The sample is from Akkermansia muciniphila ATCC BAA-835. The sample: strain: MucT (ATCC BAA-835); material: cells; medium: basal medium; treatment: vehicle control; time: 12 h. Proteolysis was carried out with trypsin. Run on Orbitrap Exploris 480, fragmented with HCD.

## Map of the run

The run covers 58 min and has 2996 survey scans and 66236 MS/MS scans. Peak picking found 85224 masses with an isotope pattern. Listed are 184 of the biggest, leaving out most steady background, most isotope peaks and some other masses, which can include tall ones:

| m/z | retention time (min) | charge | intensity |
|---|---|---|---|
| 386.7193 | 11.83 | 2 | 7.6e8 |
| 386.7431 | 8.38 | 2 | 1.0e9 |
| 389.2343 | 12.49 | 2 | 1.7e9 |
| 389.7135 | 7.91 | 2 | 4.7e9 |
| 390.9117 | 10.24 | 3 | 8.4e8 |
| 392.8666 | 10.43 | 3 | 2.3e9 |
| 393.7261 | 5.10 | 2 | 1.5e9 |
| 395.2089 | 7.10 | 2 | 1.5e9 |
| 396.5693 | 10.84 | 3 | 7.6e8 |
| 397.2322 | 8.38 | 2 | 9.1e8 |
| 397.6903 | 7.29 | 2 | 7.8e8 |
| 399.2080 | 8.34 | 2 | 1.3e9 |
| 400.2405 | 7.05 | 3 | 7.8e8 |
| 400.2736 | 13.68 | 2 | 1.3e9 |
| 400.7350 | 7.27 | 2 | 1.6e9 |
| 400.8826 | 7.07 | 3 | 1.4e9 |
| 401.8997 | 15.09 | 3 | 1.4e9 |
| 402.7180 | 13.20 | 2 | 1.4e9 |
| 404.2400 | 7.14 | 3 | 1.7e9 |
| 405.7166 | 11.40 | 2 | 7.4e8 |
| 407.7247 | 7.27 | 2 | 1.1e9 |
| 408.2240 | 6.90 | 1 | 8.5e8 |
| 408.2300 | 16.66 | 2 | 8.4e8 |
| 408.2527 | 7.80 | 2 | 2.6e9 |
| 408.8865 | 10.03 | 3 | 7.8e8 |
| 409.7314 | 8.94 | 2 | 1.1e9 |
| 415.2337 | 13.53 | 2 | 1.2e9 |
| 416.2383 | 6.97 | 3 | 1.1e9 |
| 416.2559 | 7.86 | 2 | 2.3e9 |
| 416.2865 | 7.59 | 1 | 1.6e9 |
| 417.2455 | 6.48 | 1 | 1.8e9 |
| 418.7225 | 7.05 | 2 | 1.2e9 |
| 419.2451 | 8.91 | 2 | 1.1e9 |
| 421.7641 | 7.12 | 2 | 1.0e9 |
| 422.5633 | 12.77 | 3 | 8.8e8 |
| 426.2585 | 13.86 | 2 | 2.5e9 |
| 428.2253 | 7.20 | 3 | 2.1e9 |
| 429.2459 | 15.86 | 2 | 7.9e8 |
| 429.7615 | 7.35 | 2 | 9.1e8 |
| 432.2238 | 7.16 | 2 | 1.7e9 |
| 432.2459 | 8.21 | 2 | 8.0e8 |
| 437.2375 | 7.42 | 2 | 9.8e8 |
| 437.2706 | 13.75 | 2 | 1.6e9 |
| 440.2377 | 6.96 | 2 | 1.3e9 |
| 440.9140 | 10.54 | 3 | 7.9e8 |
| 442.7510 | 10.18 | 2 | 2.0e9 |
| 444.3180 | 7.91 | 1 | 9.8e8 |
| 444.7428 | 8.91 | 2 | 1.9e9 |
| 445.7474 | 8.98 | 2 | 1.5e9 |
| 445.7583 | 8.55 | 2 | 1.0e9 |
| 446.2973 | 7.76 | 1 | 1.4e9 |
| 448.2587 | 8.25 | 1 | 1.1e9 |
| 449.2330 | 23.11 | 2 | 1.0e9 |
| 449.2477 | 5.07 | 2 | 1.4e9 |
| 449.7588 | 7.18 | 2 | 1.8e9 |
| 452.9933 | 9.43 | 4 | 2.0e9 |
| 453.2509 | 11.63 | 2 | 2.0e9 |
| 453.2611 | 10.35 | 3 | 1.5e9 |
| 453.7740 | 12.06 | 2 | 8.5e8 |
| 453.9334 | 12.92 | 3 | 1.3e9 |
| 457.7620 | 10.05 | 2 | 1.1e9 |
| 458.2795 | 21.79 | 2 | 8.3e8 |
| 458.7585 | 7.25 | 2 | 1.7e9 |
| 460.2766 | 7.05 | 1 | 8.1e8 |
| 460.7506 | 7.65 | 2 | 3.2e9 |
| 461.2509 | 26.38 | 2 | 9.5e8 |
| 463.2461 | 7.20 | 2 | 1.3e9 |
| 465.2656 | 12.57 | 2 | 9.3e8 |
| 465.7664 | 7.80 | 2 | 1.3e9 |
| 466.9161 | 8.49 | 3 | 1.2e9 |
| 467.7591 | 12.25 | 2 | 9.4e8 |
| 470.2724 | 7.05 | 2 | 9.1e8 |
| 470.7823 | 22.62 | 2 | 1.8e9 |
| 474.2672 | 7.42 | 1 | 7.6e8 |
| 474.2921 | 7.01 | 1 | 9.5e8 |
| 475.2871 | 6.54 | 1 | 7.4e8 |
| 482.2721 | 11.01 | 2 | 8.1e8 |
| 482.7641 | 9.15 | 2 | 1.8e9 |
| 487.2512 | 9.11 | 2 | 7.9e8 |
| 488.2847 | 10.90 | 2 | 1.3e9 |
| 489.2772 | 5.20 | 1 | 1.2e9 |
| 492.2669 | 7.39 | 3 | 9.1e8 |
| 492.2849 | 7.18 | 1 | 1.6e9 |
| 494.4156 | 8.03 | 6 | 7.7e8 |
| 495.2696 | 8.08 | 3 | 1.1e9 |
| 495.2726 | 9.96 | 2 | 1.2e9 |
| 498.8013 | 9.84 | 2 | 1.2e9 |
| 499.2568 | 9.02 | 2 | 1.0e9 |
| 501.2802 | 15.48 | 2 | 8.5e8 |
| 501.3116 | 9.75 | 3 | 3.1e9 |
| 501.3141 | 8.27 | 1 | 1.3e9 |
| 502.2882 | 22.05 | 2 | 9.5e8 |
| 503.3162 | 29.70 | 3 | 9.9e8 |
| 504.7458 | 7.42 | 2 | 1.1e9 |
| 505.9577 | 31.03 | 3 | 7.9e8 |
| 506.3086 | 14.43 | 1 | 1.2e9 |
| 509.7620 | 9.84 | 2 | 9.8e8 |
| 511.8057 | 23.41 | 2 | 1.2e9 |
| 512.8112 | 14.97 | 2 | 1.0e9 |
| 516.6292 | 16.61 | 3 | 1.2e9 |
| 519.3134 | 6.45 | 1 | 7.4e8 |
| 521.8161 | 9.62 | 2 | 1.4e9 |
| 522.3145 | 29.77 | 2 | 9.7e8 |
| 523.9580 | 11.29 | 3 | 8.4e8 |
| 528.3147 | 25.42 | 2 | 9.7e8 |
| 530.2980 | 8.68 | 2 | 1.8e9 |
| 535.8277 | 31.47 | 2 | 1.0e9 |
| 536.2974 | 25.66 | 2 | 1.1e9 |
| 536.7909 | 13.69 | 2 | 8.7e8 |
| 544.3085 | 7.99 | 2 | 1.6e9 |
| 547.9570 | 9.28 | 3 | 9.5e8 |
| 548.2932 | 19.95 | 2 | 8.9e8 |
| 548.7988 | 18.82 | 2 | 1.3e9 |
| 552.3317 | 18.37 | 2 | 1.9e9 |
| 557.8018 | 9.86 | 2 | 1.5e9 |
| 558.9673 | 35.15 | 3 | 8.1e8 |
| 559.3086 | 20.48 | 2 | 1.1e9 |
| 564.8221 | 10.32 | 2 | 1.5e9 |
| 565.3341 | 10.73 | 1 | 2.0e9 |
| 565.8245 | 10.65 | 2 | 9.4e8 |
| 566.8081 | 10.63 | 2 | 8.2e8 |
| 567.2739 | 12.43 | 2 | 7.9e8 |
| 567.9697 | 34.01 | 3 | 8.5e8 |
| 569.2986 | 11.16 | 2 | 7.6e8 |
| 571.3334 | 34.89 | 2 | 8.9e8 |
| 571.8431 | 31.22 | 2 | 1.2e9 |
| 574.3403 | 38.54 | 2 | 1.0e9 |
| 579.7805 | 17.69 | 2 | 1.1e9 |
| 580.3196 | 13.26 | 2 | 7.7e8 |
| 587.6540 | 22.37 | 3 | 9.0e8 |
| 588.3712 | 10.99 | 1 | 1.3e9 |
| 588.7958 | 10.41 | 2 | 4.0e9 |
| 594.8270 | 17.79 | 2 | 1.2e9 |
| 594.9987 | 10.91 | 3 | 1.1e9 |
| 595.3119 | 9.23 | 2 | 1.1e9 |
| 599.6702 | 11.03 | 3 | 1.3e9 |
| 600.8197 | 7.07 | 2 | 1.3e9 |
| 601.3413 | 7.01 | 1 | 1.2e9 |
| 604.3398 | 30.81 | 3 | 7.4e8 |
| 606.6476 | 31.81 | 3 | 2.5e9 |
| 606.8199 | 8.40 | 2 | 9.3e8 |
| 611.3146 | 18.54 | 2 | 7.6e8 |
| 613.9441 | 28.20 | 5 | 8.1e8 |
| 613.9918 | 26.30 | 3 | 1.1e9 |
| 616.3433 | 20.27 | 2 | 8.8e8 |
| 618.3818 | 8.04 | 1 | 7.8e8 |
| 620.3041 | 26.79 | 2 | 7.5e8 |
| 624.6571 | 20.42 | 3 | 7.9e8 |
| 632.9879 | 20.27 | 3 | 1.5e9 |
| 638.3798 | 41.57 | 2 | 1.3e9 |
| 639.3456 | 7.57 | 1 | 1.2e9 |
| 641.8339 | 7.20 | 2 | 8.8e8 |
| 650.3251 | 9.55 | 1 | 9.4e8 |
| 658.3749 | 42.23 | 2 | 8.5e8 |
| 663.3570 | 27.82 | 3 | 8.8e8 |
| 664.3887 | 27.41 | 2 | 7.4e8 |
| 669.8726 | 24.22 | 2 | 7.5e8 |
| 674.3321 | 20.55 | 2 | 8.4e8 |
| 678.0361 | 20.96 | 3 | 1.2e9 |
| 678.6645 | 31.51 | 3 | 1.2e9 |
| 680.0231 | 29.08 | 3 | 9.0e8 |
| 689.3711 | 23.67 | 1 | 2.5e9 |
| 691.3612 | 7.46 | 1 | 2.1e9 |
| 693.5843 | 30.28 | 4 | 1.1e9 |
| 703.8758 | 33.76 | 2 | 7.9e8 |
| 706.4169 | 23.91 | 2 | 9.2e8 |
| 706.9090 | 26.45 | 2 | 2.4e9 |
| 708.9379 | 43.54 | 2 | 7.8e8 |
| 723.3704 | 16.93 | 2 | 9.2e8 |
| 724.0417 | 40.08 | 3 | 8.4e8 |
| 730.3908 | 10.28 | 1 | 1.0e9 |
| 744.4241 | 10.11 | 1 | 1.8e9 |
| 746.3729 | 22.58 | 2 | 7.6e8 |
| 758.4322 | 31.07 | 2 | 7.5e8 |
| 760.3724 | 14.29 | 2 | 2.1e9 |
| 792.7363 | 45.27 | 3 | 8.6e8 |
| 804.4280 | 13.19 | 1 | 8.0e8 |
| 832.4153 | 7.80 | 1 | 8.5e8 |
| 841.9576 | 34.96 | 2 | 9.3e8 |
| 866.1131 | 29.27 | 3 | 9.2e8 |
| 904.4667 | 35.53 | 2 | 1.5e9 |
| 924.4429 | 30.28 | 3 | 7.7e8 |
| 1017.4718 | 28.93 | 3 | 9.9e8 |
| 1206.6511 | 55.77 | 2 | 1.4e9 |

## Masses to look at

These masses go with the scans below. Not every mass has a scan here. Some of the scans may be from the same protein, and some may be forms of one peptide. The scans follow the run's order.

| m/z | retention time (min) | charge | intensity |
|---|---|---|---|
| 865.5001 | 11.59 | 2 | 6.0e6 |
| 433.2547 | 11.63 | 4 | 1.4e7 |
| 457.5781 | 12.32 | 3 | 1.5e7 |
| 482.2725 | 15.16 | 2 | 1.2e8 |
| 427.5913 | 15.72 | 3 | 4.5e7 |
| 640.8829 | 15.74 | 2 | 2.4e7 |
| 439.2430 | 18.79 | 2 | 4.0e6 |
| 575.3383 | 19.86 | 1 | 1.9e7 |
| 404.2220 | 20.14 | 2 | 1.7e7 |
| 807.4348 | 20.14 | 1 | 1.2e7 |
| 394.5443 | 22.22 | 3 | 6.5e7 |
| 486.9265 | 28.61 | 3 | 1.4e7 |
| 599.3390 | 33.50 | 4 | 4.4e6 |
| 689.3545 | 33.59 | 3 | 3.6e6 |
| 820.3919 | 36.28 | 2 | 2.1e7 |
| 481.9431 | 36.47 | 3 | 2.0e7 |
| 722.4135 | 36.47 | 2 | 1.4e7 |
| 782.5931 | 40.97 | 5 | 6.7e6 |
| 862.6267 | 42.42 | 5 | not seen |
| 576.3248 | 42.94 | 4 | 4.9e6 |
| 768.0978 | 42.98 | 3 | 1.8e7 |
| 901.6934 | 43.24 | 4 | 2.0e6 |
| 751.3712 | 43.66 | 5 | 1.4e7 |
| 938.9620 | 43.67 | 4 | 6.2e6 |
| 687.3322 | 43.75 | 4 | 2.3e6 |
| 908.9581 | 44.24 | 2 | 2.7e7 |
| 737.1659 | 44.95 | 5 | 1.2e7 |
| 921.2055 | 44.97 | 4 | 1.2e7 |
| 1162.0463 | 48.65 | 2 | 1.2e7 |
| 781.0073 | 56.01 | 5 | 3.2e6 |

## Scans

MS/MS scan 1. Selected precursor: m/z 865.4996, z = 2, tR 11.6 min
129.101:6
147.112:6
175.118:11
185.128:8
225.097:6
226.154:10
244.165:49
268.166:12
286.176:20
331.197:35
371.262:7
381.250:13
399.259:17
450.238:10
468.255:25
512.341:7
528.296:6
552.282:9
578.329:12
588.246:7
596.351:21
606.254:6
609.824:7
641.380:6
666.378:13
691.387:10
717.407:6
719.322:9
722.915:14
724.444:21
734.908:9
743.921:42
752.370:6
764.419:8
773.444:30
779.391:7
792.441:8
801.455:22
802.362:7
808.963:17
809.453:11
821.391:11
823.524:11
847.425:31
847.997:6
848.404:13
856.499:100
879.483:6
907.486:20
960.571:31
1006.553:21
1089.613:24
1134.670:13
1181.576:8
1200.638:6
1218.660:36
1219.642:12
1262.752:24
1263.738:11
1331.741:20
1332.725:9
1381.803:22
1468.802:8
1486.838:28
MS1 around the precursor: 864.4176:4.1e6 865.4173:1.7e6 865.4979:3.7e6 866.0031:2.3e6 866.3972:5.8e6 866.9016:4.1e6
Leading candidate: IATLLEEHVKKHSPK [99%]
Fragment matches:
- 147.112: y1
- 244.165: y2
- 331.197: y3
- 468.255: y4
- 596.351: y5
- 724.444: y6
- 823.524: y7
- 960.571: y8
- 1089.613: y9
- 1218.660: y10
- 609.824: y10²⁺
- 1331.741: y11
- 666.378: y11²⁺
- 722.915: y12²⁺
- 773.444: y13²⁺
- 808.963: y14²⁺
- 185.128: b2
- 286.176: b3
- 399.259: b4
- 512.341: b5
- 641.380: b6
- 907.486: b8
- 1006.553: b9
- 1262.752: b11
- 1486.838: b13
- 743.921: b13²⁺
- 792.441: b14²⁺
- 129.101: y1-H2O
- 226.154: y2-H2O
- 450.238: y4-H2O
- 1200.638: y10-H2O
- 268.166: b3-H2O
- 381.250: b4-H2O
- 1381.803: b12-H2O
- 734.908: b13-H2O²⁺
- 371.262: a4
- 856.499: prec-H2O²⁺
- 225.097: internal-HS

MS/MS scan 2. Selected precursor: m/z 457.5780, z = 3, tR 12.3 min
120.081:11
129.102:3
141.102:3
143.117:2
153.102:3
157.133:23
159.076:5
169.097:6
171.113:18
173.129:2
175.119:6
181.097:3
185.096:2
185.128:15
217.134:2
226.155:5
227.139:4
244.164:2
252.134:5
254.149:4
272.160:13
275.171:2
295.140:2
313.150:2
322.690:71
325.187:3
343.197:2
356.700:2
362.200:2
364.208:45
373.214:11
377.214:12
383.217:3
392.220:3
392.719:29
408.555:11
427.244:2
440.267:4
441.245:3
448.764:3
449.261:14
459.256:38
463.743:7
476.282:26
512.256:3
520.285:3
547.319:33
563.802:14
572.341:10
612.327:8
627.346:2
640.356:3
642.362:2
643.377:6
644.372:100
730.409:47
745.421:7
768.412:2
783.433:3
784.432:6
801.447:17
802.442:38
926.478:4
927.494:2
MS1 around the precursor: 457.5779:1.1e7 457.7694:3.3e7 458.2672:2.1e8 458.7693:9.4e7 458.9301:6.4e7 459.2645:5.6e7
Leading candidate: FPSISAQKEHAR [90%]
Fragment matches:
- 175.119: y1
- 383.217: y3
- 512.256: y4
- 640.356: y5
- 768.412: y6
- 926.478: y8
- 463.743: y8²⁺
- 520.285: y9²⁺
- 563.802: y10²⁺
- 612.327: y11²⁺
- 408.555: y11³⁺
- 217.134: a2
- 120.081: imm F
Probably mixed in: LASALPSQK [z=2] - b2 185.128, b3 272.160, y2 275.171, b4 343.197, y4 459.256, y5 572.341, y6 643.377, y7 730.409, y8 801.447

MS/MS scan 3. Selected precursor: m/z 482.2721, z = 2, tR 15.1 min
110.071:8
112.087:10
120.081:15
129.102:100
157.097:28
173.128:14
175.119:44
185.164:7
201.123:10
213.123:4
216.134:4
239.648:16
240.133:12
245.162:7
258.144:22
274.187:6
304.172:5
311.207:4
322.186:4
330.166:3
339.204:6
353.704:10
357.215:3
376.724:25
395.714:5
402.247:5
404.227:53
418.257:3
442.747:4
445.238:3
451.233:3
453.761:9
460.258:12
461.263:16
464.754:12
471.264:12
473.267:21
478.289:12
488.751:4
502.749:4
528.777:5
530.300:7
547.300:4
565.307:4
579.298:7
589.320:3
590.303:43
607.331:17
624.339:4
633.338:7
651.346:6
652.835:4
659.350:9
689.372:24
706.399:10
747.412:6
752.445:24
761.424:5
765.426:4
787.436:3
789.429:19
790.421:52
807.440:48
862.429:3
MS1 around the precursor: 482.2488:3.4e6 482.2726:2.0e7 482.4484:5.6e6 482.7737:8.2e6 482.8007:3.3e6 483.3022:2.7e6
Leading candidate: GVTVEFRR [99%]
Fragment matches:
- 175.119: y1
- 478.289: y3
- 607.331: y4
- 304.172: y4²⁺
- 706.399: y5
- 353.704: y5²⁺
- 807.440: y6
- 404.227: y6²⁺
- 453.761: y7²⁺
- 157.097: b2
- 258.144: b3
- 357.215: b4
- 789.429: b7
- 461.263: y3-NH3
- 589.320: y4-H2O
- 590.303: y4-NH3
- 689.372: y5-NH3
- 790.421: y6-NH3
- 395.714: y6-NH3²⁺
- 240.133: b3-H2O
- 339.204: b4-H2O
- 129.102: a2
- 473.267: prec-H2O²⁺
- 173.128: internal-VT-CO
- 201.123: internal-VT
- 330.166: internal-TVE
- 112.087: imm R-NH3
- 120.081: imm F

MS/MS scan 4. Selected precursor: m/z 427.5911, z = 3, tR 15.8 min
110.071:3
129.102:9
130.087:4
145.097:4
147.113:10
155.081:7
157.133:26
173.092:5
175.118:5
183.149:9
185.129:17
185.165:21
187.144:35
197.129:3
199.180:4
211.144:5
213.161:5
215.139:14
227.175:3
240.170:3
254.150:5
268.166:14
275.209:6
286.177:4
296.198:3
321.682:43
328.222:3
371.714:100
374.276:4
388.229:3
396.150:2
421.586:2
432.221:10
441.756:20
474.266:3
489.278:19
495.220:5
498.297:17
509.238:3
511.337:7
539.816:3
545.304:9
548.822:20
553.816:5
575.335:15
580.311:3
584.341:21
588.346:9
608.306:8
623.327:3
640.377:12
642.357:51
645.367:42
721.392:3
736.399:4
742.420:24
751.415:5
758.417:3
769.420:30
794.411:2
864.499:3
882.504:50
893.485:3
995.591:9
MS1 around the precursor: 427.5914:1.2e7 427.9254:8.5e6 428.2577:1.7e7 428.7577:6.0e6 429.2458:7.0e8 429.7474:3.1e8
Compared with scan 1, this peptide measures about 449.23 Da lighter. Shared peaks include scan 1's b2, b3 and y1. Shifted by that mass: that scan's y6 to 275.209 (y2 here), y8 to 511.337 (y4 here), y9 to 640.377 (y5 here), y10 to 769.420 (y6 here), y11 to 882.504 (y7 here).
Leading candidate: IATLLEEHVKK [99%]
Fragment matches:
- 147.113: y1
- 275.209: y2
- 374.276: y3
- 511.337: y4
- 640.377: y5
- 769.420: y6
- 882.504: y7
- 441.756: y7²⁺
- 995.591: y8
- 498.297: y8²⁺
- 548.822: y9²⁺
- 584.341: y10²⁺
- 185.129: b2
- 286.177: b3
- 129.102: y1-H2O
- 130.087: y1-NH3
- 751.415: y6-H2O
- 864.499: y7-H2O
- 539.816: y9-H2O²⁺
- 575.335: y10-H2O²⁺
- 268.166: b3-H2O
- 157.133: a2
- 421.586: prec-H2O³⁺
- 328.222: internal-TLL
- 396.150: internal-EEH
- 495.220: internal-EEHV
- 509.238: internal-LEEH
- 110.071: imm H
Probably mixed in: IPGVTVNR [z=2] - y1 175.118, b2 211.144, y3 388.229, y4 489.278, y5 588.346, y6 645.367, y7 742.420

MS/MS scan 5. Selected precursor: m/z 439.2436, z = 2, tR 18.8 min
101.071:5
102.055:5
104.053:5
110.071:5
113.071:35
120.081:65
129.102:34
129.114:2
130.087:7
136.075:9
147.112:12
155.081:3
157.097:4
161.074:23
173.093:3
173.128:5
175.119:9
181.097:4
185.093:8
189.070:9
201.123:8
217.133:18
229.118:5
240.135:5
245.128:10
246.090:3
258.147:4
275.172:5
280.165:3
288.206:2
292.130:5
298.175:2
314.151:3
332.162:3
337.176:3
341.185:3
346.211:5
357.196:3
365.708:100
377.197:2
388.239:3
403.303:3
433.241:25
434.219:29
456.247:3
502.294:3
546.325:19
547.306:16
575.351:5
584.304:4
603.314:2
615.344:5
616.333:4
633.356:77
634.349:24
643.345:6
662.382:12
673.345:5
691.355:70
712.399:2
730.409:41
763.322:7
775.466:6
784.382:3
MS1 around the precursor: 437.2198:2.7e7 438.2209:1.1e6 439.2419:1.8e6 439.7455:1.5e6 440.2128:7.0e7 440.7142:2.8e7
Against scan 2, this peptide measures about 493.24 Da lighter. Shifted by that mass, divided by the ion's charge: that scan's y5 to 147.112 (y1 here), y6 to 275.172 (y2 here), y8 to 433.241 (y4 here), y11²⁺ to 365.708 (y7²⁺ here).
Leading candidate: FPSISAQK [99%]
Fragment matches:
- 147.112: y1
- 275.172: y2
- 346.211: y3
- 433.241: y4
- 546.325: y5
- 633.356: y6
- 730.409: y7
- 365.708: y7²⁺
- 245.128: b2
- 332.162: b3
- 603.314: b6
- 129.102: y1-H2O
- 130.087: y1-NH3
- 258.147: y2-NH3
- 615.344: y6-H2O
- 616.333: y6-NH3
- 712.399: y7-H2O
- 357.196: y7-NH3²⁺
- 314.151: b3-H2O
- 217.133: a2
- 157.097: internal-PS-CO
- 173.128: internal-SI-CO
- 185.093: internal-PS
- 201.123: internal-SI
- 280.165: internal-PSI-H2O
- 298.175: internal-PSI
- 456.247: internal-PSISA
- 584.304: internal-PSISAQ
- 101.071: imm Q
- 120.081: imm F
Probably mixed in: GMGSLGAMR [z=2] - y1 175.119, b2 189.070, b3 246.090, y3 377.197, y4 434.219, y5 547.306, y7 691.355

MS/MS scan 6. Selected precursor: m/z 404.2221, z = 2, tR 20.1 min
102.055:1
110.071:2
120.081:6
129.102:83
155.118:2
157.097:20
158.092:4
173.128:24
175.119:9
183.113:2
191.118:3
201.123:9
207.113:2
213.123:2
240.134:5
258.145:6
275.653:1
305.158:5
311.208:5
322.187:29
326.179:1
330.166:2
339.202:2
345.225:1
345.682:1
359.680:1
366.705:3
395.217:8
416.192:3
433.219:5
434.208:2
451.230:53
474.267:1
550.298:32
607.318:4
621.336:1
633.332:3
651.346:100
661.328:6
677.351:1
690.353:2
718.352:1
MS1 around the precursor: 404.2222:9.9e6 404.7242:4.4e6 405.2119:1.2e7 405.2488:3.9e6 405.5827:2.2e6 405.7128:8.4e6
Against scan 3, the neutral mass is about 156.10 Da lighter. Shared peaks include scan 3's b2, b3 and y1. Shifted by that mass, divided by the ion's charge: that scan's y3 to 322.187 (y2 here), y4 to 451.230 (y3 here), y5 to 550.298 (y4 here), y5²⁺ to 275.653 (y4²⁺ here), y6 to 651.346 (y5 here).
Leading candidate: GVTVEFR [99%]
Fragment matches:
- 175.119: y1
- 322.187: y2
- 451.230: y3
- 550.298: y4
- 275.653: y4²⁺
- 651.346: y5
- 326.179: y5²⁺
- 157.097: b2
- 258.145: b3
- 158.092: y1-NH3
- 305.158: y2-NH3
- 433.219: y3-H2O
- 434.208: y3-NH3
- 366.705: y6-H2O²⁺
- 240.134: b3-H2O
- 339.202: b4-H2O
- 129.102: a2
- 395.217: prec-H2O²⁺
- 173.128: internal-VT-CO
- 183.113: internal-VT-H2O
- 201.123: internal-VT
- 330.166: internal-TVE
- 102.055: imm E
- 120.081: imm F

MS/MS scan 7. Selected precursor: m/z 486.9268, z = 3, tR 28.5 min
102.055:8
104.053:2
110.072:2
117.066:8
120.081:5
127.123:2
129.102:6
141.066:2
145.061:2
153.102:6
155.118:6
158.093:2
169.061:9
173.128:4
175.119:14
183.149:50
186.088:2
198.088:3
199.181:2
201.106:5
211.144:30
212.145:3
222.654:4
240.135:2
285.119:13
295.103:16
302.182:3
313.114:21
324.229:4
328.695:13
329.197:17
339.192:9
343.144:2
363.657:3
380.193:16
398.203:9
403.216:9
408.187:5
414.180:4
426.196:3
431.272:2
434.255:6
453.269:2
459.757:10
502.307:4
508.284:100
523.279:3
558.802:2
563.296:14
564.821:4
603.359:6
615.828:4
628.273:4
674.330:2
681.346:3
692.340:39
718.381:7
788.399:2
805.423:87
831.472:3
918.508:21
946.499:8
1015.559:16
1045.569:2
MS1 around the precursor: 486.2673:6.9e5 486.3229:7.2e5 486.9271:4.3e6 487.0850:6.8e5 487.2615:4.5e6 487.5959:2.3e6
Leading candidate: EGGSIPIIEEMKR [99%]
Fragment matches:
- 175.119: y1
- 434.255: y3
- 563.296: y4
- 692.340: y5
- 805.423: y6
- 403.216: y6²⁺
- 918.508: y7
- 459.757: y7²⁺
- 1015.559: y8
- 508.284: y8²⁺
- 564.821: y9²⁺
- 158.093: y1-NH3
- 674.330: y5-H2O
- 788.399: y6-NH3
- 169.061: b2-H2O
- 313.114: b4-H2O
- 426.196: b5-H2O
- 102.055: a1
- 117.066: internal-GS-CO
- 145.061: internal-GS
- 183.149: internal-IP-CO
- 211.144: internal-IP
- 324.229: internal-IPI
- 453.269: internal-PIIE
- 104.053: imm M
- 212.145: internal-IP+i

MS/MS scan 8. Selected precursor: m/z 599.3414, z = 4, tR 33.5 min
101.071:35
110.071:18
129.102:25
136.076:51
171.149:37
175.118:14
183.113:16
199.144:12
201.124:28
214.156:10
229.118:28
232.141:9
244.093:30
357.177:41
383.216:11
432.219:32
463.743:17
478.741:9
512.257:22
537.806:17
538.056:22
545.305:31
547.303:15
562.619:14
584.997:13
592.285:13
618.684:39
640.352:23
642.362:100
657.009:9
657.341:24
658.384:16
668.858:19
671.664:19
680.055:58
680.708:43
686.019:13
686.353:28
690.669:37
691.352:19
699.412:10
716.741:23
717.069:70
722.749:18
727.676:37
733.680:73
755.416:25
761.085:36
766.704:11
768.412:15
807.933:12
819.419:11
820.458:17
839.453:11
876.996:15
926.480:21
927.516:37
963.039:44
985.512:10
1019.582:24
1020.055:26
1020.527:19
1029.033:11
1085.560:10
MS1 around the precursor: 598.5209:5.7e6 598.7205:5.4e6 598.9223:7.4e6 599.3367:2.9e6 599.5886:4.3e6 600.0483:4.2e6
Against scan 2, the neutral mass is about 1023.62 Da heavier. Shared peaks include scan 2's y1, y3, y4, y5, y6, y8 and y8²⁺.
Leading candidate: LDQLATLLRFPSISAQKEHAR [90%]
Fragment matches:
- 175.118: y1
- 383.216: y3
- 512.257: y4
- 640.352: y5
- 768.412: y6
- 839.453: y7
- 926.480: y8
- 463.743: y8²⁺
- 820.458: y14²⁺
- 547.303: y14³⁺
- 876.996: y15²⁺
- 584.997: y15³⁺
- 927.516: y16²⁺
- 618.684: y16³⁺
- 963.039: y17²⁺
- 642.362: y17³⁺
- 1019.582: y18²⁺
- 680.055: y18³⁺
- 722.749: y19³⁺
- 761.085: y20³⁺
- 229.118: b2
- 357.177: b3
- 717.069: b19³⁺
- 201.124: a2
- 244.093: internal-DQ
- 101.071: imm Q
- 110.071: imm H

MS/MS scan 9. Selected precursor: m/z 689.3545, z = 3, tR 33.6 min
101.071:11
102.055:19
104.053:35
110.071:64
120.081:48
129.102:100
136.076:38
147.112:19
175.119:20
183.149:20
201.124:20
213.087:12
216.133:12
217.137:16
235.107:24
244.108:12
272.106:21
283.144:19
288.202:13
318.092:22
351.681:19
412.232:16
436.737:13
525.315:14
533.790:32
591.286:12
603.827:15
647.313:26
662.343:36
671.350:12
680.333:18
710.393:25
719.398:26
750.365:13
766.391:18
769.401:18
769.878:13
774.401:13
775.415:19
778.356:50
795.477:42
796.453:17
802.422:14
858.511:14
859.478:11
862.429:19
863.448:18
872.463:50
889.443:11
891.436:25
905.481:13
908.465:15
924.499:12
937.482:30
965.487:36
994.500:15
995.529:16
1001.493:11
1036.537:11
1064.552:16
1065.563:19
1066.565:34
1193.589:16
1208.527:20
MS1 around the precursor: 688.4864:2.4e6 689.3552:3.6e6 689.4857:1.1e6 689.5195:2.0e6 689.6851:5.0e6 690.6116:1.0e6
Leading candidate: VAVRGFYDGVEPIATWER as its M+1 isotope [90%]
Fragment matches:
- 175.119: y1
- 591.286: y4
- 775.415: y6
- 872.463: y7
- 436.737: y7²⁺
- 1001.493: y8
- 908.465: b8
- 965.487: b9
- 1064.552: b10
- 1193.589: b11
- 889.443: y15-H2O²⁺
- 891.436: b8-NH3
- 102.055: imm E
- 120.081: imm F
- 136.076: imm Y
- 1065.563: b10+i

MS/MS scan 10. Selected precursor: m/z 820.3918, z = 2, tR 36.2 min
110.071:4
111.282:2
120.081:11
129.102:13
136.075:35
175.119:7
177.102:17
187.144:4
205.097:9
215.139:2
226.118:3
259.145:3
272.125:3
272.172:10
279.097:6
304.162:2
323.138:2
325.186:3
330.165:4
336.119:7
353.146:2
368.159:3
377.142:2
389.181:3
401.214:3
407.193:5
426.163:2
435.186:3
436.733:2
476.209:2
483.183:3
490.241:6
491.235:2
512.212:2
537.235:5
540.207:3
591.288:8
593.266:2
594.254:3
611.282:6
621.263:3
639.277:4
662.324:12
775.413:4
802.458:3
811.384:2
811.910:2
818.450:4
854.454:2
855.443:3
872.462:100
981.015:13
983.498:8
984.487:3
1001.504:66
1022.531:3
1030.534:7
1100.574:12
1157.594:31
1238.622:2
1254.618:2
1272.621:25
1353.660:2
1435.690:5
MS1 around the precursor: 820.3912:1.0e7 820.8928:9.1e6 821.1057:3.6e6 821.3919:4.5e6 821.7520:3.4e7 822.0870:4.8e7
Leading candidate: GFYDGVEPIATWER [99%]
Fragment matches:
- 175.119: y1
- 304.162: y2
- 490.241: y3
- 591.288: y4
- 662.324: y5
- 775.413: y6
- 872.462: y7
- 436.733: y7²⁺
- 1001.504: y8
- 1100.574: y9
- 1157.594: y10
- 1272.621: y11
- 1435.690: y12
- 205.097: b2
- 368.159: b3
- 483.183: b4
- 540.207: b5
- 639.277: b6
- 854.454: y7-H2O
- 855.443: y7-NH3
- 983.498: y8-H2O
- 984.487: y8-NH3
- 1254.618: y11-H2O
- 621.263: b6-H2O
- 177.102: a2
- 512.212: a5
- 611.282: a6
- 811.384: prec-H2O²⁺
- 272.125: internal-DGV
- 279.097: internal-YD
- 336.119: internal-YDG
- 426.163: internal-FYD
- 435.186: internal-YDGV
- 120.081: imm F
- 136.075: imm Y
Probably mixed in: TLDAVPQVIAVDAHPDGPTFALGR [z=3] - b2 215.139, b3 330.165, y8 818.450, y10 1030.534, y12 1238.622, y13 1353.660

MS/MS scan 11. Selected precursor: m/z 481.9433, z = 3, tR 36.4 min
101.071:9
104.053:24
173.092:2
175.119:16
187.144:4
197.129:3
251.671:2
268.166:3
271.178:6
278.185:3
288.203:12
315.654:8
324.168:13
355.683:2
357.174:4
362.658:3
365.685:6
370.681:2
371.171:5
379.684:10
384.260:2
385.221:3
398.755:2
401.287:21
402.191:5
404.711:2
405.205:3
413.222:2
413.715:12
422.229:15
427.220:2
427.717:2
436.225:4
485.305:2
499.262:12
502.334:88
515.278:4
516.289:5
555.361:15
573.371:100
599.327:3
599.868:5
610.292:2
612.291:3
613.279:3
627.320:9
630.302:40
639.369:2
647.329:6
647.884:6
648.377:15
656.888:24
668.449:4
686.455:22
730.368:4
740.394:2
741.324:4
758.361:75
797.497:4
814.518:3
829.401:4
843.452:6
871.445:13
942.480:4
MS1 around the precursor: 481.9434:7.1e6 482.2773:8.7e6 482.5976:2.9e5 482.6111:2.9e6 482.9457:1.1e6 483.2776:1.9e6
Leading candidate: MNRLDQLATLLR [99%]
Fragment matches:
- 175.119: y1
- 288.203: y2
- 401.287: y3
- 502.334: y4
- 251.671: y4²⁺
- 573.371: y5
- 686.455: y6
- 814.518: y7
- 599.868: y10²⁺
- 656.888: y11²⁺
- 402.191: b3
- 515.278: b4
- 630.302: b5
- 315.654: b5²⁺
- 758.361: b6
- 379.684: b6²⁺
- 871.445: b7
- 436.225: b7²⁺
- 942.480: b8
- 271.178: y2-NH3
- 384.260: y3-NH3
- 485.305: y4-NH3
- 555.361: y5-H2O
- 278.185: y5-H2O²⁺
- 668.449: y6-H2O
- 398.755: y7-H2O²⁺
- 647.884: y11-H2O²⁺
- 648.377: y11-NH3²⁺
- 612.291: b5-H2O
- 613.279: b5-NH3
- 370.681: b6-H2O²⁺
- 371.171: b6-NH3²⁺
- 427.220: b7-H2O²⁺
- 427.717: b7-NH3²⁺
- 730.368: a6
- 843.452: a7
- 173.092: internal-AT
- 357.174: internal-LDQ
- 385.221: internal-RLD
- 499.262: internal-NRLD
- 101.071: imm Q
- 104.053: imm M

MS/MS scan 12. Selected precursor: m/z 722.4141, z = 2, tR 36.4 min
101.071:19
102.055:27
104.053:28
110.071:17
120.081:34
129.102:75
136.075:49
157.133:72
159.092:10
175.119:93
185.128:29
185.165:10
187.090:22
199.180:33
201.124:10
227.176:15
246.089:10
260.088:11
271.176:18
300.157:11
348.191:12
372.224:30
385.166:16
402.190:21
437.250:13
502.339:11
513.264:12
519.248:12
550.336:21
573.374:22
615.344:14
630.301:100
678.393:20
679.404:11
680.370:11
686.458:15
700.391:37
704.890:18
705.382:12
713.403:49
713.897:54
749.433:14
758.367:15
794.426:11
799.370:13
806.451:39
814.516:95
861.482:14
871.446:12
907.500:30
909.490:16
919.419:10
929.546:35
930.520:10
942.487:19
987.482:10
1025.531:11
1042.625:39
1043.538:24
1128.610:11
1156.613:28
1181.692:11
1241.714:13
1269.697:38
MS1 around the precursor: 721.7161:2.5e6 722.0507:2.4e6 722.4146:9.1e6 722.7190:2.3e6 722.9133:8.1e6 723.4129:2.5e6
The same neutral mass as scan 11, at another charge and at about the same time. Recurring here: scan 11's b6, b7, b8, y1, y4, y5, y6 and y7.
Leading candidate: MNRLDQLATLLR [90%]
Fragment matches:
- 175.119: y1
- 502.339: y4
- 573.374: y5
- 686.458: y6
- 814.516: y7
- 929.546: y8
- 1042.625: y9
- 246.089: b2
- 402.190: b3
- 630.301: b5
- 758.367: b6
- 871.446: b7
- 942.487: b8
- 1043.538: b9
- 1156.613: b10
- 1269.697: b11
- 271.176: y2-NH3
- 1181.692: y10-NH3
- 385.166: b3-NH3
- 1025.531: b9-H2O
- 513.264: b9-H2O²⁺
- 713.403: prec-H2O²⁺
- 713.897: prec-NH3²⁺
- 199.180: internal-LL-CO
- 227.176: internal-LL
- 101.071: imm Q
- 104.053: imm M
Probably mixed in: ALYAQSCLLNQVFVKDPAGK [z=3] - b2 185.128, b3 348.191, y4 372.224, y6 615.344, y8 861.482

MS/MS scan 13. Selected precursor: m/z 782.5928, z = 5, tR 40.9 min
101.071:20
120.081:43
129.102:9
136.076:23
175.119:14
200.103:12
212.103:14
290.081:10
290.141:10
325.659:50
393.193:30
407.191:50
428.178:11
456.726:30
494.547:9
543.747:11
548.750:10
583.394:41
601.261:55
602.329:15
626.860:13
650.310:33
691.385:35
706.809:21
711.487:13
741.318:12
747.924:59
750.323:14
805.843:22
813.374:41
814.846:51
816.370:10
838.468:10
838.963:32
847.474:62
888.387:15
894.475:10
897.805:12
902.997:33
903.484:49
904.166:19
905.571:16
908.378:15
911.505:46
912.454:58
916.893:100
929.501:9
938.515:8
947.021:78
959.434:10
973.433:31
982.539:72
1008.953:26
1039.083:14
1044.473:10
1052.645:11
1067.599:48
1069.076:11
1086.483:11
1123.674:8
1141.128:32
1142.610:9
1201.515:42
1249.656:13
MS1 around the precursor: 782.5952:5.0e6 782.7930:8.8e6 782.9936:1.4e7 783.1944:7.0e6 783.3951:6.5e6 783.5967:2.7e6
Leading candidate: RGHGGNAYVC[Propionamide]DPNSEFGLAAQQALEEAFGHKPVLVR [90%]
Fragment matches:
- 175.119: y1
- 583.394: y5
- 711.487: y6
- 905.571: y8
- 1052.645: y9
- 1123.674: y10
- 626.860: y11²⁺
- 691.385: y12²⁺
- 747.924: y13²⁺
- 847.474: y15²⁺
- 911.505: y16²⁺
- 947.021: y17²⁺
- 982.539: y18²⁺
- 1039.083: y19²⁺
- 1067.599: y20²⁺
- 1141.128: y21²⁺
- 903.484: y25³⁺
- 290.141: b6²⁺
- 650.310: b7
- 325.659: b7²⁺
- 813.374: b8
- 407.191: b8²⁺
- 456.726: b9²⁺
- 1086.483: b10
- 543.747: b10²⁺
- 1201.515: b11
- 601.261: b11²⁺
- 706.809: b13²⁺
- 750.323: b14²⁺
- 814.846: b15²⁺
- 888.387: b16²⁺
- 916.893: b17²⁺
- 973.433: b18²⁺
- 1008.953: b19²⁺
- 1044.473: b20²⁺
- 838.468: y15-H2O²⁺
- 838.963: y15-NH3²⁺
- 902.997: y16-NH3²⁺
- 938.515: y17-NH3²⁺
- 741.318: b14-H2O²⁺
- 805.843: b15-H2O²⁺
- 908.378: b17-NH3²⁺
- 200.103: internal-AQ
- 212.103: internal-PN
- 290.081: internal-C[Propionamide]D
- 428.178: internal-PNSE
- 101.071: imm Q
- 120.081: imm F
- 136.076: imm Y

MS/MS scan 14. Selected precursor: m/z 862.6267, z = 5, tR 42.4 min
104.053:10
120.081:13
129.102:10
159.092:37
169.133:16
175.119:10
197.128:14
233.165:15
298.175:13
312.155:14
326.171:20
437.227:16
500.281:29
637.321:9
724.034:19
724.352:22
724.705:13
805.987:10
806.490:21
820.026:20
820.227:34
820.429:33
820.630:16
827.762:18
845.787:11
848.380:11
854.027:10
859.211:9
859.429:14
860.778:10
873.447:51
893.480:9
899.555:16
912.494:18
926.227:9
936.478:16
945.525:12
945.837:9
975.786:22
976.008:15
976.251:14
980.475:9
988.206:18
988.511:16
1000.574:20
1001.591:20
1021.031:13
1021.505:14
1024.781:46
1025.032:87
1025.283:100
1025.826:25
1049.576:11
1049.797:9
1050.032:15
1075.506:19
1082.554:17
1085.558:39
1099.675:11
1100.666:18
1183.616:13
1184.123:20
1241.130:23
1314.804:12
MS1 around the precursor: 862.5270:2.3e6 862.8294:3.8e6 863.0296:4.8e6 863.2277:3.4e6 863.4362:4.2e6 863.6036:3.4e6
Leading candidate: SPREEGKPTVLIYGHYDVQPVDPVELWESDPFEPEVR [60%]; else other [40%]
Fragment matches:
- 175.119: y1
- 500.281: y4
- 873.447: y7
- 437.227: y7²⁺
- 1075.506: y9
- 1021.505: b18²⁺
- 1085.558: b19²⁺
- 724.034: b19³⁺
- 1183.616: b21²⁺
- 1241.130: b22²⁺
- 827.762: b22³⁺
- 859.211: prec-NH3⁵⁺
- 298.175: internal-PTV
- 312.155: internal-PVD
- 326.171: internal-PVE
- 637.321: internal-PVDPVE
- 120.081: imm F
- 159.092: imm W
- 1184.123: b21²⁺+i

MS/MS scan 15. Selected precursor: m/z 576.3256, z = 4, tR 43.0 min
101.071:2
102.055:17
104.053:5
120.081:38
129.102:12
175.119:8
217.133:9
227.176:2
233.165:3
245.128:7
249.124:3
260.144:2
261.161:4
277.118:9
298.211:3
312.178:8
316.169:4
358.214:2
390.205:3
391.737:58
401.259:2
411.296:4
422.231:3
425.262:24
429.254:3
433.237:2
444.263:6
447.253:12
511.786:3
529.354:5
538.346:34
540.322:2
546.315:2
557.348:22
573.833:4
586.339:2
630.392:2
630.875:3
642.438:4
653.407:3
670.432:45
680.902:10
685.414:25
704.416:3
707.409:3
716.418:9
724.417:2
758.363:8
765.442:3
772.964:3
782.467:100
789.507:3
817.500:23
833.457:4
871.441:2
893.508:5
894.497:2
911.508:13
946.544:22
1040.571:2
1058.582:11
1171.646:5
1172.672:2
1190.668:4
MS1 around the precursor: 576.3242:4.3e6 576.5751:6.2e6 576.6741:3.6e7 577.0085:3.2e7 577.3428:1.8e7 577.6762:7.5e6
Compared with scan 11, the neutral mass is about 858.47 Da heavier. Recurring here: scan 11's b6 and b7. Moved by the same mass, divided by the ion's charge: scan 11's y4²⁺ to 680.902 (y12²⁺ here).
Leading candidate: MNRLDQLATLLRFPSISAQK [90%]
Fragment matches:
- 433.237: y4
- 546.315: y5
- 573.833: y10²⁺
- 680.902: y12²⁺
- 716.418: y13²⁺
- 772.964: y14²⁺
- 894.497: y16²⁺
- 724.417: y19³⁺
- 758.363: b6
- 871.441: b7
- 129.102: y1-H2O
- 707.409: y13-H2O²⁺
- 101.071: imm Q
- 104.053: imm M
- 120.081: imm F
Probably mixed in: KMALILFEPFIIHR [z=3] - y1 175.119, b2 260.144, y2 312.178, y3 425.262, b4 444.263, y4 538.346, b5 557.348, b6 670.432, y5 685.414, y6 782.467, b7 817.500, y7 911.508, b8 946.544, y8 1058.582, b10 1190.668

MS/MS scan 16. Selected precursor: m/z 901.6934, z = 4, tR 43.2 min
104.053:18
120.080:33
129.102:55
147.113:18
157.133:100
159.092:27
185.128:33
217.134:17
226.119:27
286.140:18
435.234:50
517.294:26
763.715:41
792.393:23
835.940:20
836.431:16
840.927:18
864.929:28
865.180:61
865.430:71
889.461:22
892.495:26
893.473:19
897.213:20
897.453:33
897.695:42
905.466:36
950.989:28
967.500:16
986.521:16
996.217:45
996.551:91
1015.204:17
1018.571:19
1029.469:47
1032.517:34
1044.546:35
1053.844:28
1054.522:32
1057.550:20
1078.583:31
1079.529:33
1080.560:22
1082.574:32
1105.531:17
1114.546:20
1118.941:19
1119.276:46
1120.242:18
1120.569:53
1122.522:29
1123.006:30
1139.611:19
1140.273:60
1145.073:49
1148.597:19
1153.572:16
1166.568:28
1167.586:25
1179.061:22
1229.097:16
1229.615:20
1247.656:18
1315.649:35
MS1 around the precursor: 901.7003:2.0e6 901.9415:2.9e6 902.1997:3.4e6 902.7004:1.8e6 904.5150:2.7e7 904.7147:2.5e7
Leading candidate: FPSISAQKEHARDVSDCADWLVDKLSGMGLEAK [90%]
Fragment matches:
- 147.113: y1
- 517.294: y5
- 792.393: y8
- 905.466: y9
- 1148.597: y11
- 1247.656: y12
- 1053.844: y29³⁺
- 1120.569: y31³⁺
- 864.929: y32⁴⁺
- 1029.469: b19²⁺
- 1122.522: b20²⁺
- 1179.061: b21²⁺
- 129.102: y1-H2O
- 217.134: a2
- 897.453: prec-NH3⁴⁺
- 104.053: imm M
- 120.080: imm F
- 159.092: imm W
- 865.180: y32⁴⁺+i
- 865.430: y32⁴⁺+2i

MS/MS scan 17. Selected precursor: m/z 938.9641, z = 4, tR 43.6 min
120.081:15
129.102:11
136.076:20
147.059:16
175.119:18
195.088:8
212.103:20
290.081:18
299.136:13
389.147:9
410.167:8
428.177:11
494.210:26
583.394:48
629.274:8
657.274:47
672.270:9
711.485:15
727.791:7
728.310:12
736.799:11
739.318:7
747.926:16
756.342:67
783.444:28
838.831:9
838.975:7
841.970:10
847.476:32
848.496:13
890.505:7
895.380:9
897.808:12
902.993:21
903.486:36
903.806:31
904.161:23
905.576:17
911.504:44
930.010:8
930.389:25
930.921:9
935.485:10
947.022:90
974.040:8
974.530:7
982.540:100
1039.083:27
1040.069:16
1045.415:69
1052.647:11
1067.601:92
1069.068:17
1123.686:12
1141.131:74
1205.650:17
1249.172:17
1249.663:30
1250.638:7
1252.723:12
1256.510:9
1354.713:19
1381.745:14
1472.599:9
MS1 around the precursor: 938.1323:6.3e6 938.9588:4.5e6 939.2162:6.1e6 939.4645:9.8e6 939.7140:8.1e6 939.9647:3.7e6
Against scan 13, this peptide measures about 156.10 Da lighter. Shared peaks include scan 13's y15²⁺, y16²⁺, y17²⁺, y18²⁺, y19²⁺, y20²⁺, y21²⁺ and y25³⁺. Shifted by that mass, divided by the ion's charge: scan 13's b7 to 494.210 (b6 here), b8 to 657.274 (b7 here), b10 to 930.389 (b9 here), b11 to 1045.415 (b10 here), b14²⁺ to 672.270 (b13²⁺ here).
Leading candidate: GHGGNAYVC[Propionamide]DPNSEFGLAAQQALEEAFGHKPVLVR [90%]
Fragment matches:
- 175.119: y1
- 583.394: y5
- 711.485: y6
- 905.576: y8
- 1052.647: y9
- 1123.686: y10
- 1252.723: y11
- 1381.745: y12
- 747.926: y13²⁺
- 783.444: y14²⁺
- 847.476: y15²⁺
- 911.504: y16²⁺
- 947.022: y17²⁺
- 982.540: y18²⁺
- 1039.083: y19²⁺
- 1067.601: y20²⁺
- 1141.131: y21²⁺
- 1205.650: y22²⁺
- 1249.172: y23²⁺
- 1354.713: y25²⁺
- 903.486: y25³⁺
- 195.088: b2
- 494.210: b6
- 657.274: b7
- 756.342: b8
- 930.389: b9
- 1045.415: b10
- 1256.510: b12
- 672.270: b13²⁺
- 1472.599: b14
- 736.799: b14²⁺
- 838.831: b16²⁺
- 895.380: b17²⁺
- 838.975: y15-NH3²⁺
- 902.993: y16-NH3²⁺
- 974.040: y18-NH3²⁺
- 739.318: b8-NH3
- 727.791: b14-H2O²⁺
- 212.103: internal-PN
- 290.081: internal-C[Propionamide]D
- 299.136: internal-PNS
- 389.147: internal-VC[Propionamide]D
- 428.177: internal-PNSE
- 120.081: imm F
- 136.076: imm Y
- 1249.663: y23²⁺+i

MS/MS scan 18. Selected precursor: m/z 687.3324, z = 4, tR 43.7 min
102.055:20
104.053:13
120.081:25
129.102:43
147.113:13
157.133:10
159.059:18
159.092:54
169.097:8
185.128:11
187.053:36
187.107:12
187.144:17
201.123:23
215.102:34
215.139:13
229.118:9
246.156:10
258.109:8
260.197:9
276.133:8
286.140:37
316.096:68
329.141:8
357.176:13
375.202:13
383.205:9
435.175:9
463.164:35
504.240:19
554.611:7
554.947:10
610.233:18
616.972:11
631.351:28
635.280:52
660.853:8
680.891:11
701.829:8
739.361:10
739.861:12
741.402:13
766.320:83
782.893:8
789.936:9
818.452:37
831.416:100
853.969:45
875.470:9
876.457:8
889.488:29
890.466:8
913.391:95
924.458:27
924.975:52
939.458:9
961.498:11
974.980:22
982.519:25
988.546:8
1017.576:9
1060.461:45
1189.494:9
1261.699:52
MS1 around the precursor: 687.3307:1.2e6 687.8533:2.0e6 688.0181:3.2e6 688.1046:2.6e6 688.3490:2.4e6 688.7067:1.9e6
Leading candidate: unassigned

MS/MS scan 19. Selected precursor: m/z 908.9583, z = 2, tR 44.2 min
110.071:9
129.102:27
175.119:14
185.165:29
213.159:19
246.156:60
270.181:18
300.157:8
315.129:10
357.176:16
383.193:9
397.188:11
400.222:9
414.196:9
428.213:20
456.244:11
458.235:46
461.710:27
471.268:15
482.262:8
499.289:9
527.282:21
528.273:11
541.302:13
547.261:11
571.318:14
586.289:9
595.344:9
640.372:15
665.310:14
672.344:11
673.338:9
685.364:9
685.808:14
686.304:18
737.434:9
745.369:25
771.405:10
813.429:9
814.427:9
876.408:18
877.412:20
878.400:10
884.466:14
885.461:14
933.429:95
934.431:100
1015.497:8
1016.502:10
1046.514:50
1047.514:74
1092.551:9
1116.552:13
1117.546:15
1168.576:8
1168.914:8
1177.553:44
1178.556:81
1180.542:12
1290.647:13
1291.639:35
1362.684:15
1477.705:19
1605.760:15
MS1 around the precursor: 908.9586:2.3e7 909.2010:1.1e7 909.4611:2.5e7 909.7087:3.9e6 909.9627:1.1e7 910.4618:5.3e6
Leading candidate: VLGADALMLGMC[Propionamide]LPDAR [90%]
Fragment matches:
- 175.119: y1
- 246.156: y2
- 458.235: y4
- 571.318: y5
- 745.369: y6
- 876.408: y7
- 933.429: y8
- 1046.514: y9
- 1177.553: y10
- 1290.647: y11
- 213.159: b2
- 270.181: b3
- 456.244: b5
- 527.282: b6
- 640.372: b7
- 771.405: b8
- 185.165: a2
- 499.289: a6
- 300.157: internal-DAL
- 315.129: internal-GADA
- 357.176: internal-LGAD
- 877.412: y7+i
- 934.431: y8+i

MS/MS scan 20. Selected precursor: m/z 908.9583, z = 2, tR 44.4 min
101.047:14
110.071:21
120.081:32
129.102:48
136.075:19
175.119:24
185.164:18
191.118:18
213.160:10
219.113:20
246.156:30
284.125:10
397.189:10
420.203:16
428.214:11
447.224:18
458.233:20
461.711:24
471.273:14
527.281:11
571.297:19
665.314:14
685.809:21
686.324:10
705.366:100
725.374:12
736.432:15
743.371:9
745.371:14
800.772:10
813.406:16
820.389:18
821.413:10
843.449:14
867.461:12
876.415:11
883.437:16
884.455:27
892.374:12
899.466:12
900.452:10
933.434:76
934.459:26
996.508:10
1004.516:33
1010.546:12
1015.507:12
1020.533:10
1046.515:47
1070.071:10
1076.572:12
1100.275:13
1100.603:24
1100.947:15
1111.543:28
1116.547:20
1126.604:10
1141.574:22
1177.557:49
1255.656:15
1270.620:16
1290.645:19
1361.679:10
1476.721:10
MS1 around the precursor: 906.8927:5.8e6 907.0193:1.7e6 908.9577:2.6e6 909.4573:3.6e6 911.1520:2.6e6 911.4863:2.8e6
Same precursor as scan 19 and at about the same time. Recurring here: that scan's y2, y4, y6, y7, y8, y9, y10 and y11.
Leading candidate: VLGADALMLGMC[Propionamide]LPDAR [75%]; else other [25%]
Fragment matches:
- 175.119: y1
- 246.156: y2
- 458.233: y4
- 745.371: y6
- 876.415: y7
- 933.434: y8
- 1046.515: y9
- 1177.557: y10
- 1290.645: y11
- 1361.679: y12
- 1476.721: y13
- 213.160: b2
- 527.281: b6
- 185.164: a2
- 900.452: prec-NH3²⁺
- 284.125: internal-PDA

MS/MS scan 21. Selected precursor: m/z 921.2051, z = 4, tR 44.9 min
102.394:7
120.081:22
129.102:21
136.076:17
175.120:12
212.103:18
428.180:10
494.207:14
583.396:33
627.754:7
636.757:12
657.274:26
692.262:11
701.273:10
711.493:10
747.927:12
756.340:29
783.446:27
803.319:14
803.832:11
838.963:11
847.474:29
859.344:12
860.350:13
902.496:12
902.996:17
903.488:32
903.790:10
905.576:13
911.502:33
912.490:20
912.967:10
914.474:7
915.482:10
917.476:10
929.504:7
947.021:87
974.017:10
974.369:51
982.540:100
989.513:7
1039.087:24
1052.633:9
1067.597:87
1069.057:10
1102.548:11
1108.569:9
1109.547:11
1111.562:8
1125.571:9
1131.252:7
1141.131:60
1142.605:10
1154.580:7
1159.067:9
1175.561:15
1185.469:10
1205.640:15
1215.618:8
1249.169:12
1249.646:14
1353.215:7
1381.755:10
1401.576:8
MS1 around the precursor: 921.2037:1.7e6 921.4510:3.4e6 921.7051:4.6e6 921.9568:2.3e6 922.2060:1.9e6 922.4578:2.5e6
Against scan 17, the neutral mass is about 71.04 Da lighter. The peaks in common include that scan's y17²⁺, y18²⁺, y19²⁺, y20²⁺, y21²⁺, y22²⁺, y23²⁺ and y25³⁺. Shifted by that mass, divided by the ion's charge: scan 17's b9 to 859.344, b10 to 974.369, b12 to 1185.469, b13²⁺ to 636.757, b14 to 1401.576.
Leading candidate: GHGGNAYVCDPNSEFGLAAQQALEEAFGHKPVLVR [99%]
Fragment matches:
- 175.120: y1
- 583.396: y5
- 711.493: y6
- 905.576: y8
- 1052.633: y9
- 1381.755: y12
- 747.927: y13²⁺
- 783.446: y14²⁺
- 847.474: y15²⁺
- 911.502: y16²⁺
- 947.021: y17²⁺
- 982.540: y18²⁺
- 1039.087: y19²⁺
- 1067.597: y20²⁺
- 1141.131: y21²⁺
- 1205.640: y22²⁺
- 1249.169: y23²⁺
- 903.488: y25³⁺
- 494.207: b6
- 657.274: b7
- 756.340: b8
- 859.344: b9
- 974.369: b10
- 1185.469: b12
- 636.757: b13²⁺
- 1401.576: b14
- 701.273: b14²⁺
- 803.319: b16²⁺
- 838.963: y15-NH3²⁺
- 902.496: y16-H2O²⁺
- 902.996: y16-NH3²⁺
- 974.017: y18-NH3²⁺
- 627.754: b13-H2O²⁺
- 692.262: b14-H2O²⁺
- 212.103: internal-PN
- 428.180: internal-PNSE
- 120.081: imm F
- 136.076: imm Y

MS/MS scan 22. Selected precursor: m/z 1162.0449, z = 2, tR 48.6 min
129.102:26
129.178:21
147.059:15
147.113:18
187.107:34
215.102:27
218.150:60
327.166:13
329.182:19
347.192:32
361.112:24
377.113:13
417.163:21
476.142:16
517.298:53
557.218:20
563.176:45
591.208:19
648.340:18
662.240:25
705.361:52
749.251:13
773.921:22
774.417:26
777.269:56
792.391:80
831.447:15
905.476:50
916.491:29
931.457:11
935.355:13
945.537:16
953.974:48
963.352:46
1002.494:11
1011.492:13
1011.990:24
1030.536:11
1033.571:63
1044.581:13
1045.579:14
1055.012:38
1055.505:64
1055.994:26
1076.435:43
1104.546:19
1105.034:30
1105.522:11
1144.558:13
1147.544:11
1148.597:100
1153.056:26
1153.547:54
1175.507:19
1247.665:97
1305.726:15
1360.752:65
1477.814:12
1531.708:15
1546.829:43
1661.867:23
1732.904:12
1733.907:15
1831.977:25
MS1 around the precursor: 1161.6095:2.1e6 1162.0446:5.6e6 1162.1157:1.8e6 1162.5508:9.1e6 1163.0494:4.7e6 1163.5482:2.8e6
Against scan 16, the neutral mass is about 1280.67 Da lighter. Shared peaks include scan 16's y1, y5, y8, y9, y11 and y12.
Leading candidate: DVSDC[Propionamide]ADWLVDKLSGMGLEAK [90%]
Fragment matches:
- 147.113: y1
- 218.150: y2
- 347.192: y3
- 517.298: y5
- 648.340: y6
- 705.361: y7
- 792.391: y8
- 905.476: y9
- 1033.571: y10
- 1148.597: y11
- 1247.665: y12
- 1360.752: y13
- 1546.829: y14
- 773.921: y14²⁺
- 1661.867: y15
- 1732.904: y16
- 953.974: y17²⁺
- 1011.492: y18²⁺
- 1055.012: y19²⁺
- 1104.546: y20²⁺
- 215.102: b2
- 417.163: b4
- 591.208: b5
- 662.240: b6
- 777.269: b7
- 963.352: b8
- 1076.435: b9
- 1175.507: b10
- 1531.708: b13
- 129.102: y1-H2O
- 329.182: y3-H2O
- 187.107: a2
- 935.355: a8
- 1153.547: prec-NH3²⁺
- 377.113: internal-SDC[Propionamide]
- 476.142: internal-DC[Propionamide]AD
- 774.417: y14²⁺+i
- 1011.990: y18²⁺+i
- 1055.505: y19²⁺+i
- 1733.907: y16+i

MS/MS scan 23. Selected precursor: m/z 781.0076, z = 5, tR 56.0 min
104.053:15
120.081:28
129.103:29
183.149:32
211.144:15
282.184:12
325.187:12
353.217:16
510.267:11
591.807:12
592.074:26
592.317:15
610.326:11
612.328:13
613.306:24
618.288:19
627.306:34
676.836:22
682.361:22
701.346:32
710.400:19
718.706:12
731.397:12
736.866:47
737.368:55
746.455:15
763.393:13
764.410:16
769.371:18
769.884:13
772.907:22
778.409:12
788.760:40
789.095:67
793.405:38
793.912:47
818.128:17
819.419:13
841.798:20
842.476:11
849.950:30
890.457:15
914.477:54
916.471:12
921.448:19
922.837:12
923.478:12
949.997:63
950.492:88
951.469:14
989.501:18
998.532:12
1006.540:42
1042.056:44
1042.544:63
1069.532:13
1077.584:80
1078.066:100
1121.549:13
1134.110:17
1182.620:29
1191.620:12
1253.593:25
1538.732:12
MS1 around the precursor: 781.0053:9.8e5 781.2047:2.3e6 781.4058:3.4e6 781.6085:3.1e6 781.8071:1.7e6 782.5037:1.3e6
Leading candidate: GPSADLHSGVFGGAVANPIAALAEIIASFHDEEGRVAVR [90%]
Fragment matches:
- 701.346: y12²⁺
- 736.866: y13²⁺
- 793.405: y14²⁺
- 849.950: y15²⁺
- 914.477: y16²⁺
- 949.997: y17²⁺
- 1006.540: y18²⁺
- 1042.056: y19²⁺
- 1077.584: y20²⁺
- 718.706: y20³⁺
- 1134.110: y21²⁺
- 1182.620: y22²⁺
- 788.760: y22³⁺
- 921.448: b10
- 1253.593: b14
- 627.306: b14²⁺
- 676.836: b15²⁺
- 769.371: b17²⁺
- 618.288: b14-H2O²⁺
- 183.149: internal-PI-CO
- 211.144: internal-PI
- 282.184: internal-PIA
- 325.187: internal-NPI
- 353.217: internal-PIAA
- 120.081: imm F
- 737.368: y13²⁺+i
- 789.095: y22³⁺+i
- 793.912: y14²⁺+i
- 950.492: y17²⁺+i

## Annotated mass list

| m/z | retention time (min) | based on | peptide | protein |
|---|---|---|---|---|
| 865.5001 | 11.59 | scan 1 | IATLLEEHVKKHSPK | Peptidase M20 (B2UMM1) |
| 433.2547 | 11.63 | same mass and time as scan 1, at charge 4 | IATLLEEHVKKHSPK | Peptidase M20 (B2UMM1) |
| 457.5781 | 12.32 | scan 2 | FPSISAQKEHAR | Peptidase M20 (B2UMM1) |
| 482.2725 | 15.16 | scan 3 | GVTVEFRR | Peptidase M20 (B2UMM1) |
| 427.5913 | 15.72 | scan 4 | IATLLEEHVKK | Peptidase M20 (B2UMM1) |
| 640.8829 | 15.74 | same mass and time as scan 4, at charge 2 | IATLLEEHVKK | Peptidase M20 (B2UMM1) |
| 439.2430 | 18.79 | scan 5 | FPSISAQK | Peptidase M20 (B2UMM1) |
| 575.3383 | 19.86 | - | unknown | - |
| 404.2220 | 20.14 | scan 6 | GVTVEFR | Peptidase M20 (B2UMM1) |
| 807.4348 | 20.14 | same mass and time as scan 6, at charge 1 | GVTVEFR | Peptidase M20 (B2UMM1) |
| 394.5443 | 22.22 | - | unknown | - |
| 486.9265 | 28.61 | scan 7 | EGGSIPIIEEMKR | Peptidase M20 (B2UMM1) |
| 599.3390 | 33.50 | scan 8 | LDQLATLLRFPSISAQKEHAR | Peptidase M20 (B2UMM1) |
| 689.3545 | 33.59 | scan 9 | VAVRGFYDGVEPIATWER as its M+1 isotope | Peptidase M20 (B2UMM1) |
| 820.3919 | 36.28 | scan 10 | GFYDGVEPIATWER | Peptidase M20 (B2UMM1) |
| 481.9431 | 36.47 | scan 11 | MNRLDQLATLLR | Peptidase M20 (B2UMM1) |
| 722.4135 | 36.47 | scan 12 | MNRLDQLATLLR | Peptidase M20 (B2UMM1) |
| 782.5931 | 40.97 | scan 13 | RGHGGNAYVC[Propionamide]DPNSEFGLAAQQALEEAFGHKPVLVR | Peptidase M20 (B2UMM1) |
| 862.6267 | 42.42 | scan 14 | SPREEGKPTVLIYGHYDVQPVDPVELWESDPFEPEVR (uncertain) | Peptidase M20 (B2UMM1), if the peptide is right |
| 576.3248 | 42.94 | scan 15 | MNRLDQLATLLRFPSISAQK | Peptidase M20 (B2UMM1) |
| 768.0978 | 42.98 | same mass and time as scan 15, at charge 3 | MNRLDQLATLLRFPSISAQK | Peptidase M20 (B2UMM1) |
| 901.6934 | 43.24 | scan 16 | FPSISAQKEHARDVSDCADWLVDKLSGMGLEAK | Peptidase M20 (B2UMM1) |
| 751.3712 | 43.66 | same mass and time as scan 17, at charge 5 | GHGGNAYVC[Propionamide]DPNSEFGLAAQQALEEAFGHKPVLVR | Peptidase M20 (B2UMM1) |
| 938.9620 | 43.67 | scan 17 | GHGGNAYVC[Propionamide]DPNSEFGLAAQQALEEAFGHKPVLVR | Peptidase M20 (B2UMM1) |
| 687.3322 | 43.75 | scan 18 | unknown | - |
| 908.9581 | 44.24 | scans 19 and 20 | VLGADALMLGMC[Propionamide]LPDAR | Peptidase M20 (B2UMM1) |
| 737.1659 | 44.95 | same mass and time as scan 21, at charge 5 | GHGGNAYVCDPNSEFGLAAQQALEEAFGHKPVLVR | Peptidase M20 (B2UMM1) |
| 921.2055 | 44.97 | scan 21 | GHGGNAYVCDPNSEFGLAAQQALEEAFGHKPVLVR | Peptidase M20 (B2UMM1) |
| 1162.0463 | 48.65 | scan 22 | DVSDC[Propionamide]ADWLVDKLSGMGLEAK | Peptidase M20 (B2UMM1) |
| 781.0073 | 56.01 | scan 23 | GPSADLHSGVFGGAVANPIAALAEIIASFHDEEGRVAVR | Peptidase M20 (B2UMM1) |

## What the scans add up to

- Scans 1, 2, 3, 4, 5, 6, 7, 8, 9, 10, 11, 12, 13, 15, 16, 17, 19, 21, 22 and 23: 18 peptides of Peptidase M20 (Amuc_1759, B2UMM1). These scans cover residues 20-64, 214-266 and 346-433 of its 465 residues. Scans 14 and 20 may belong here too.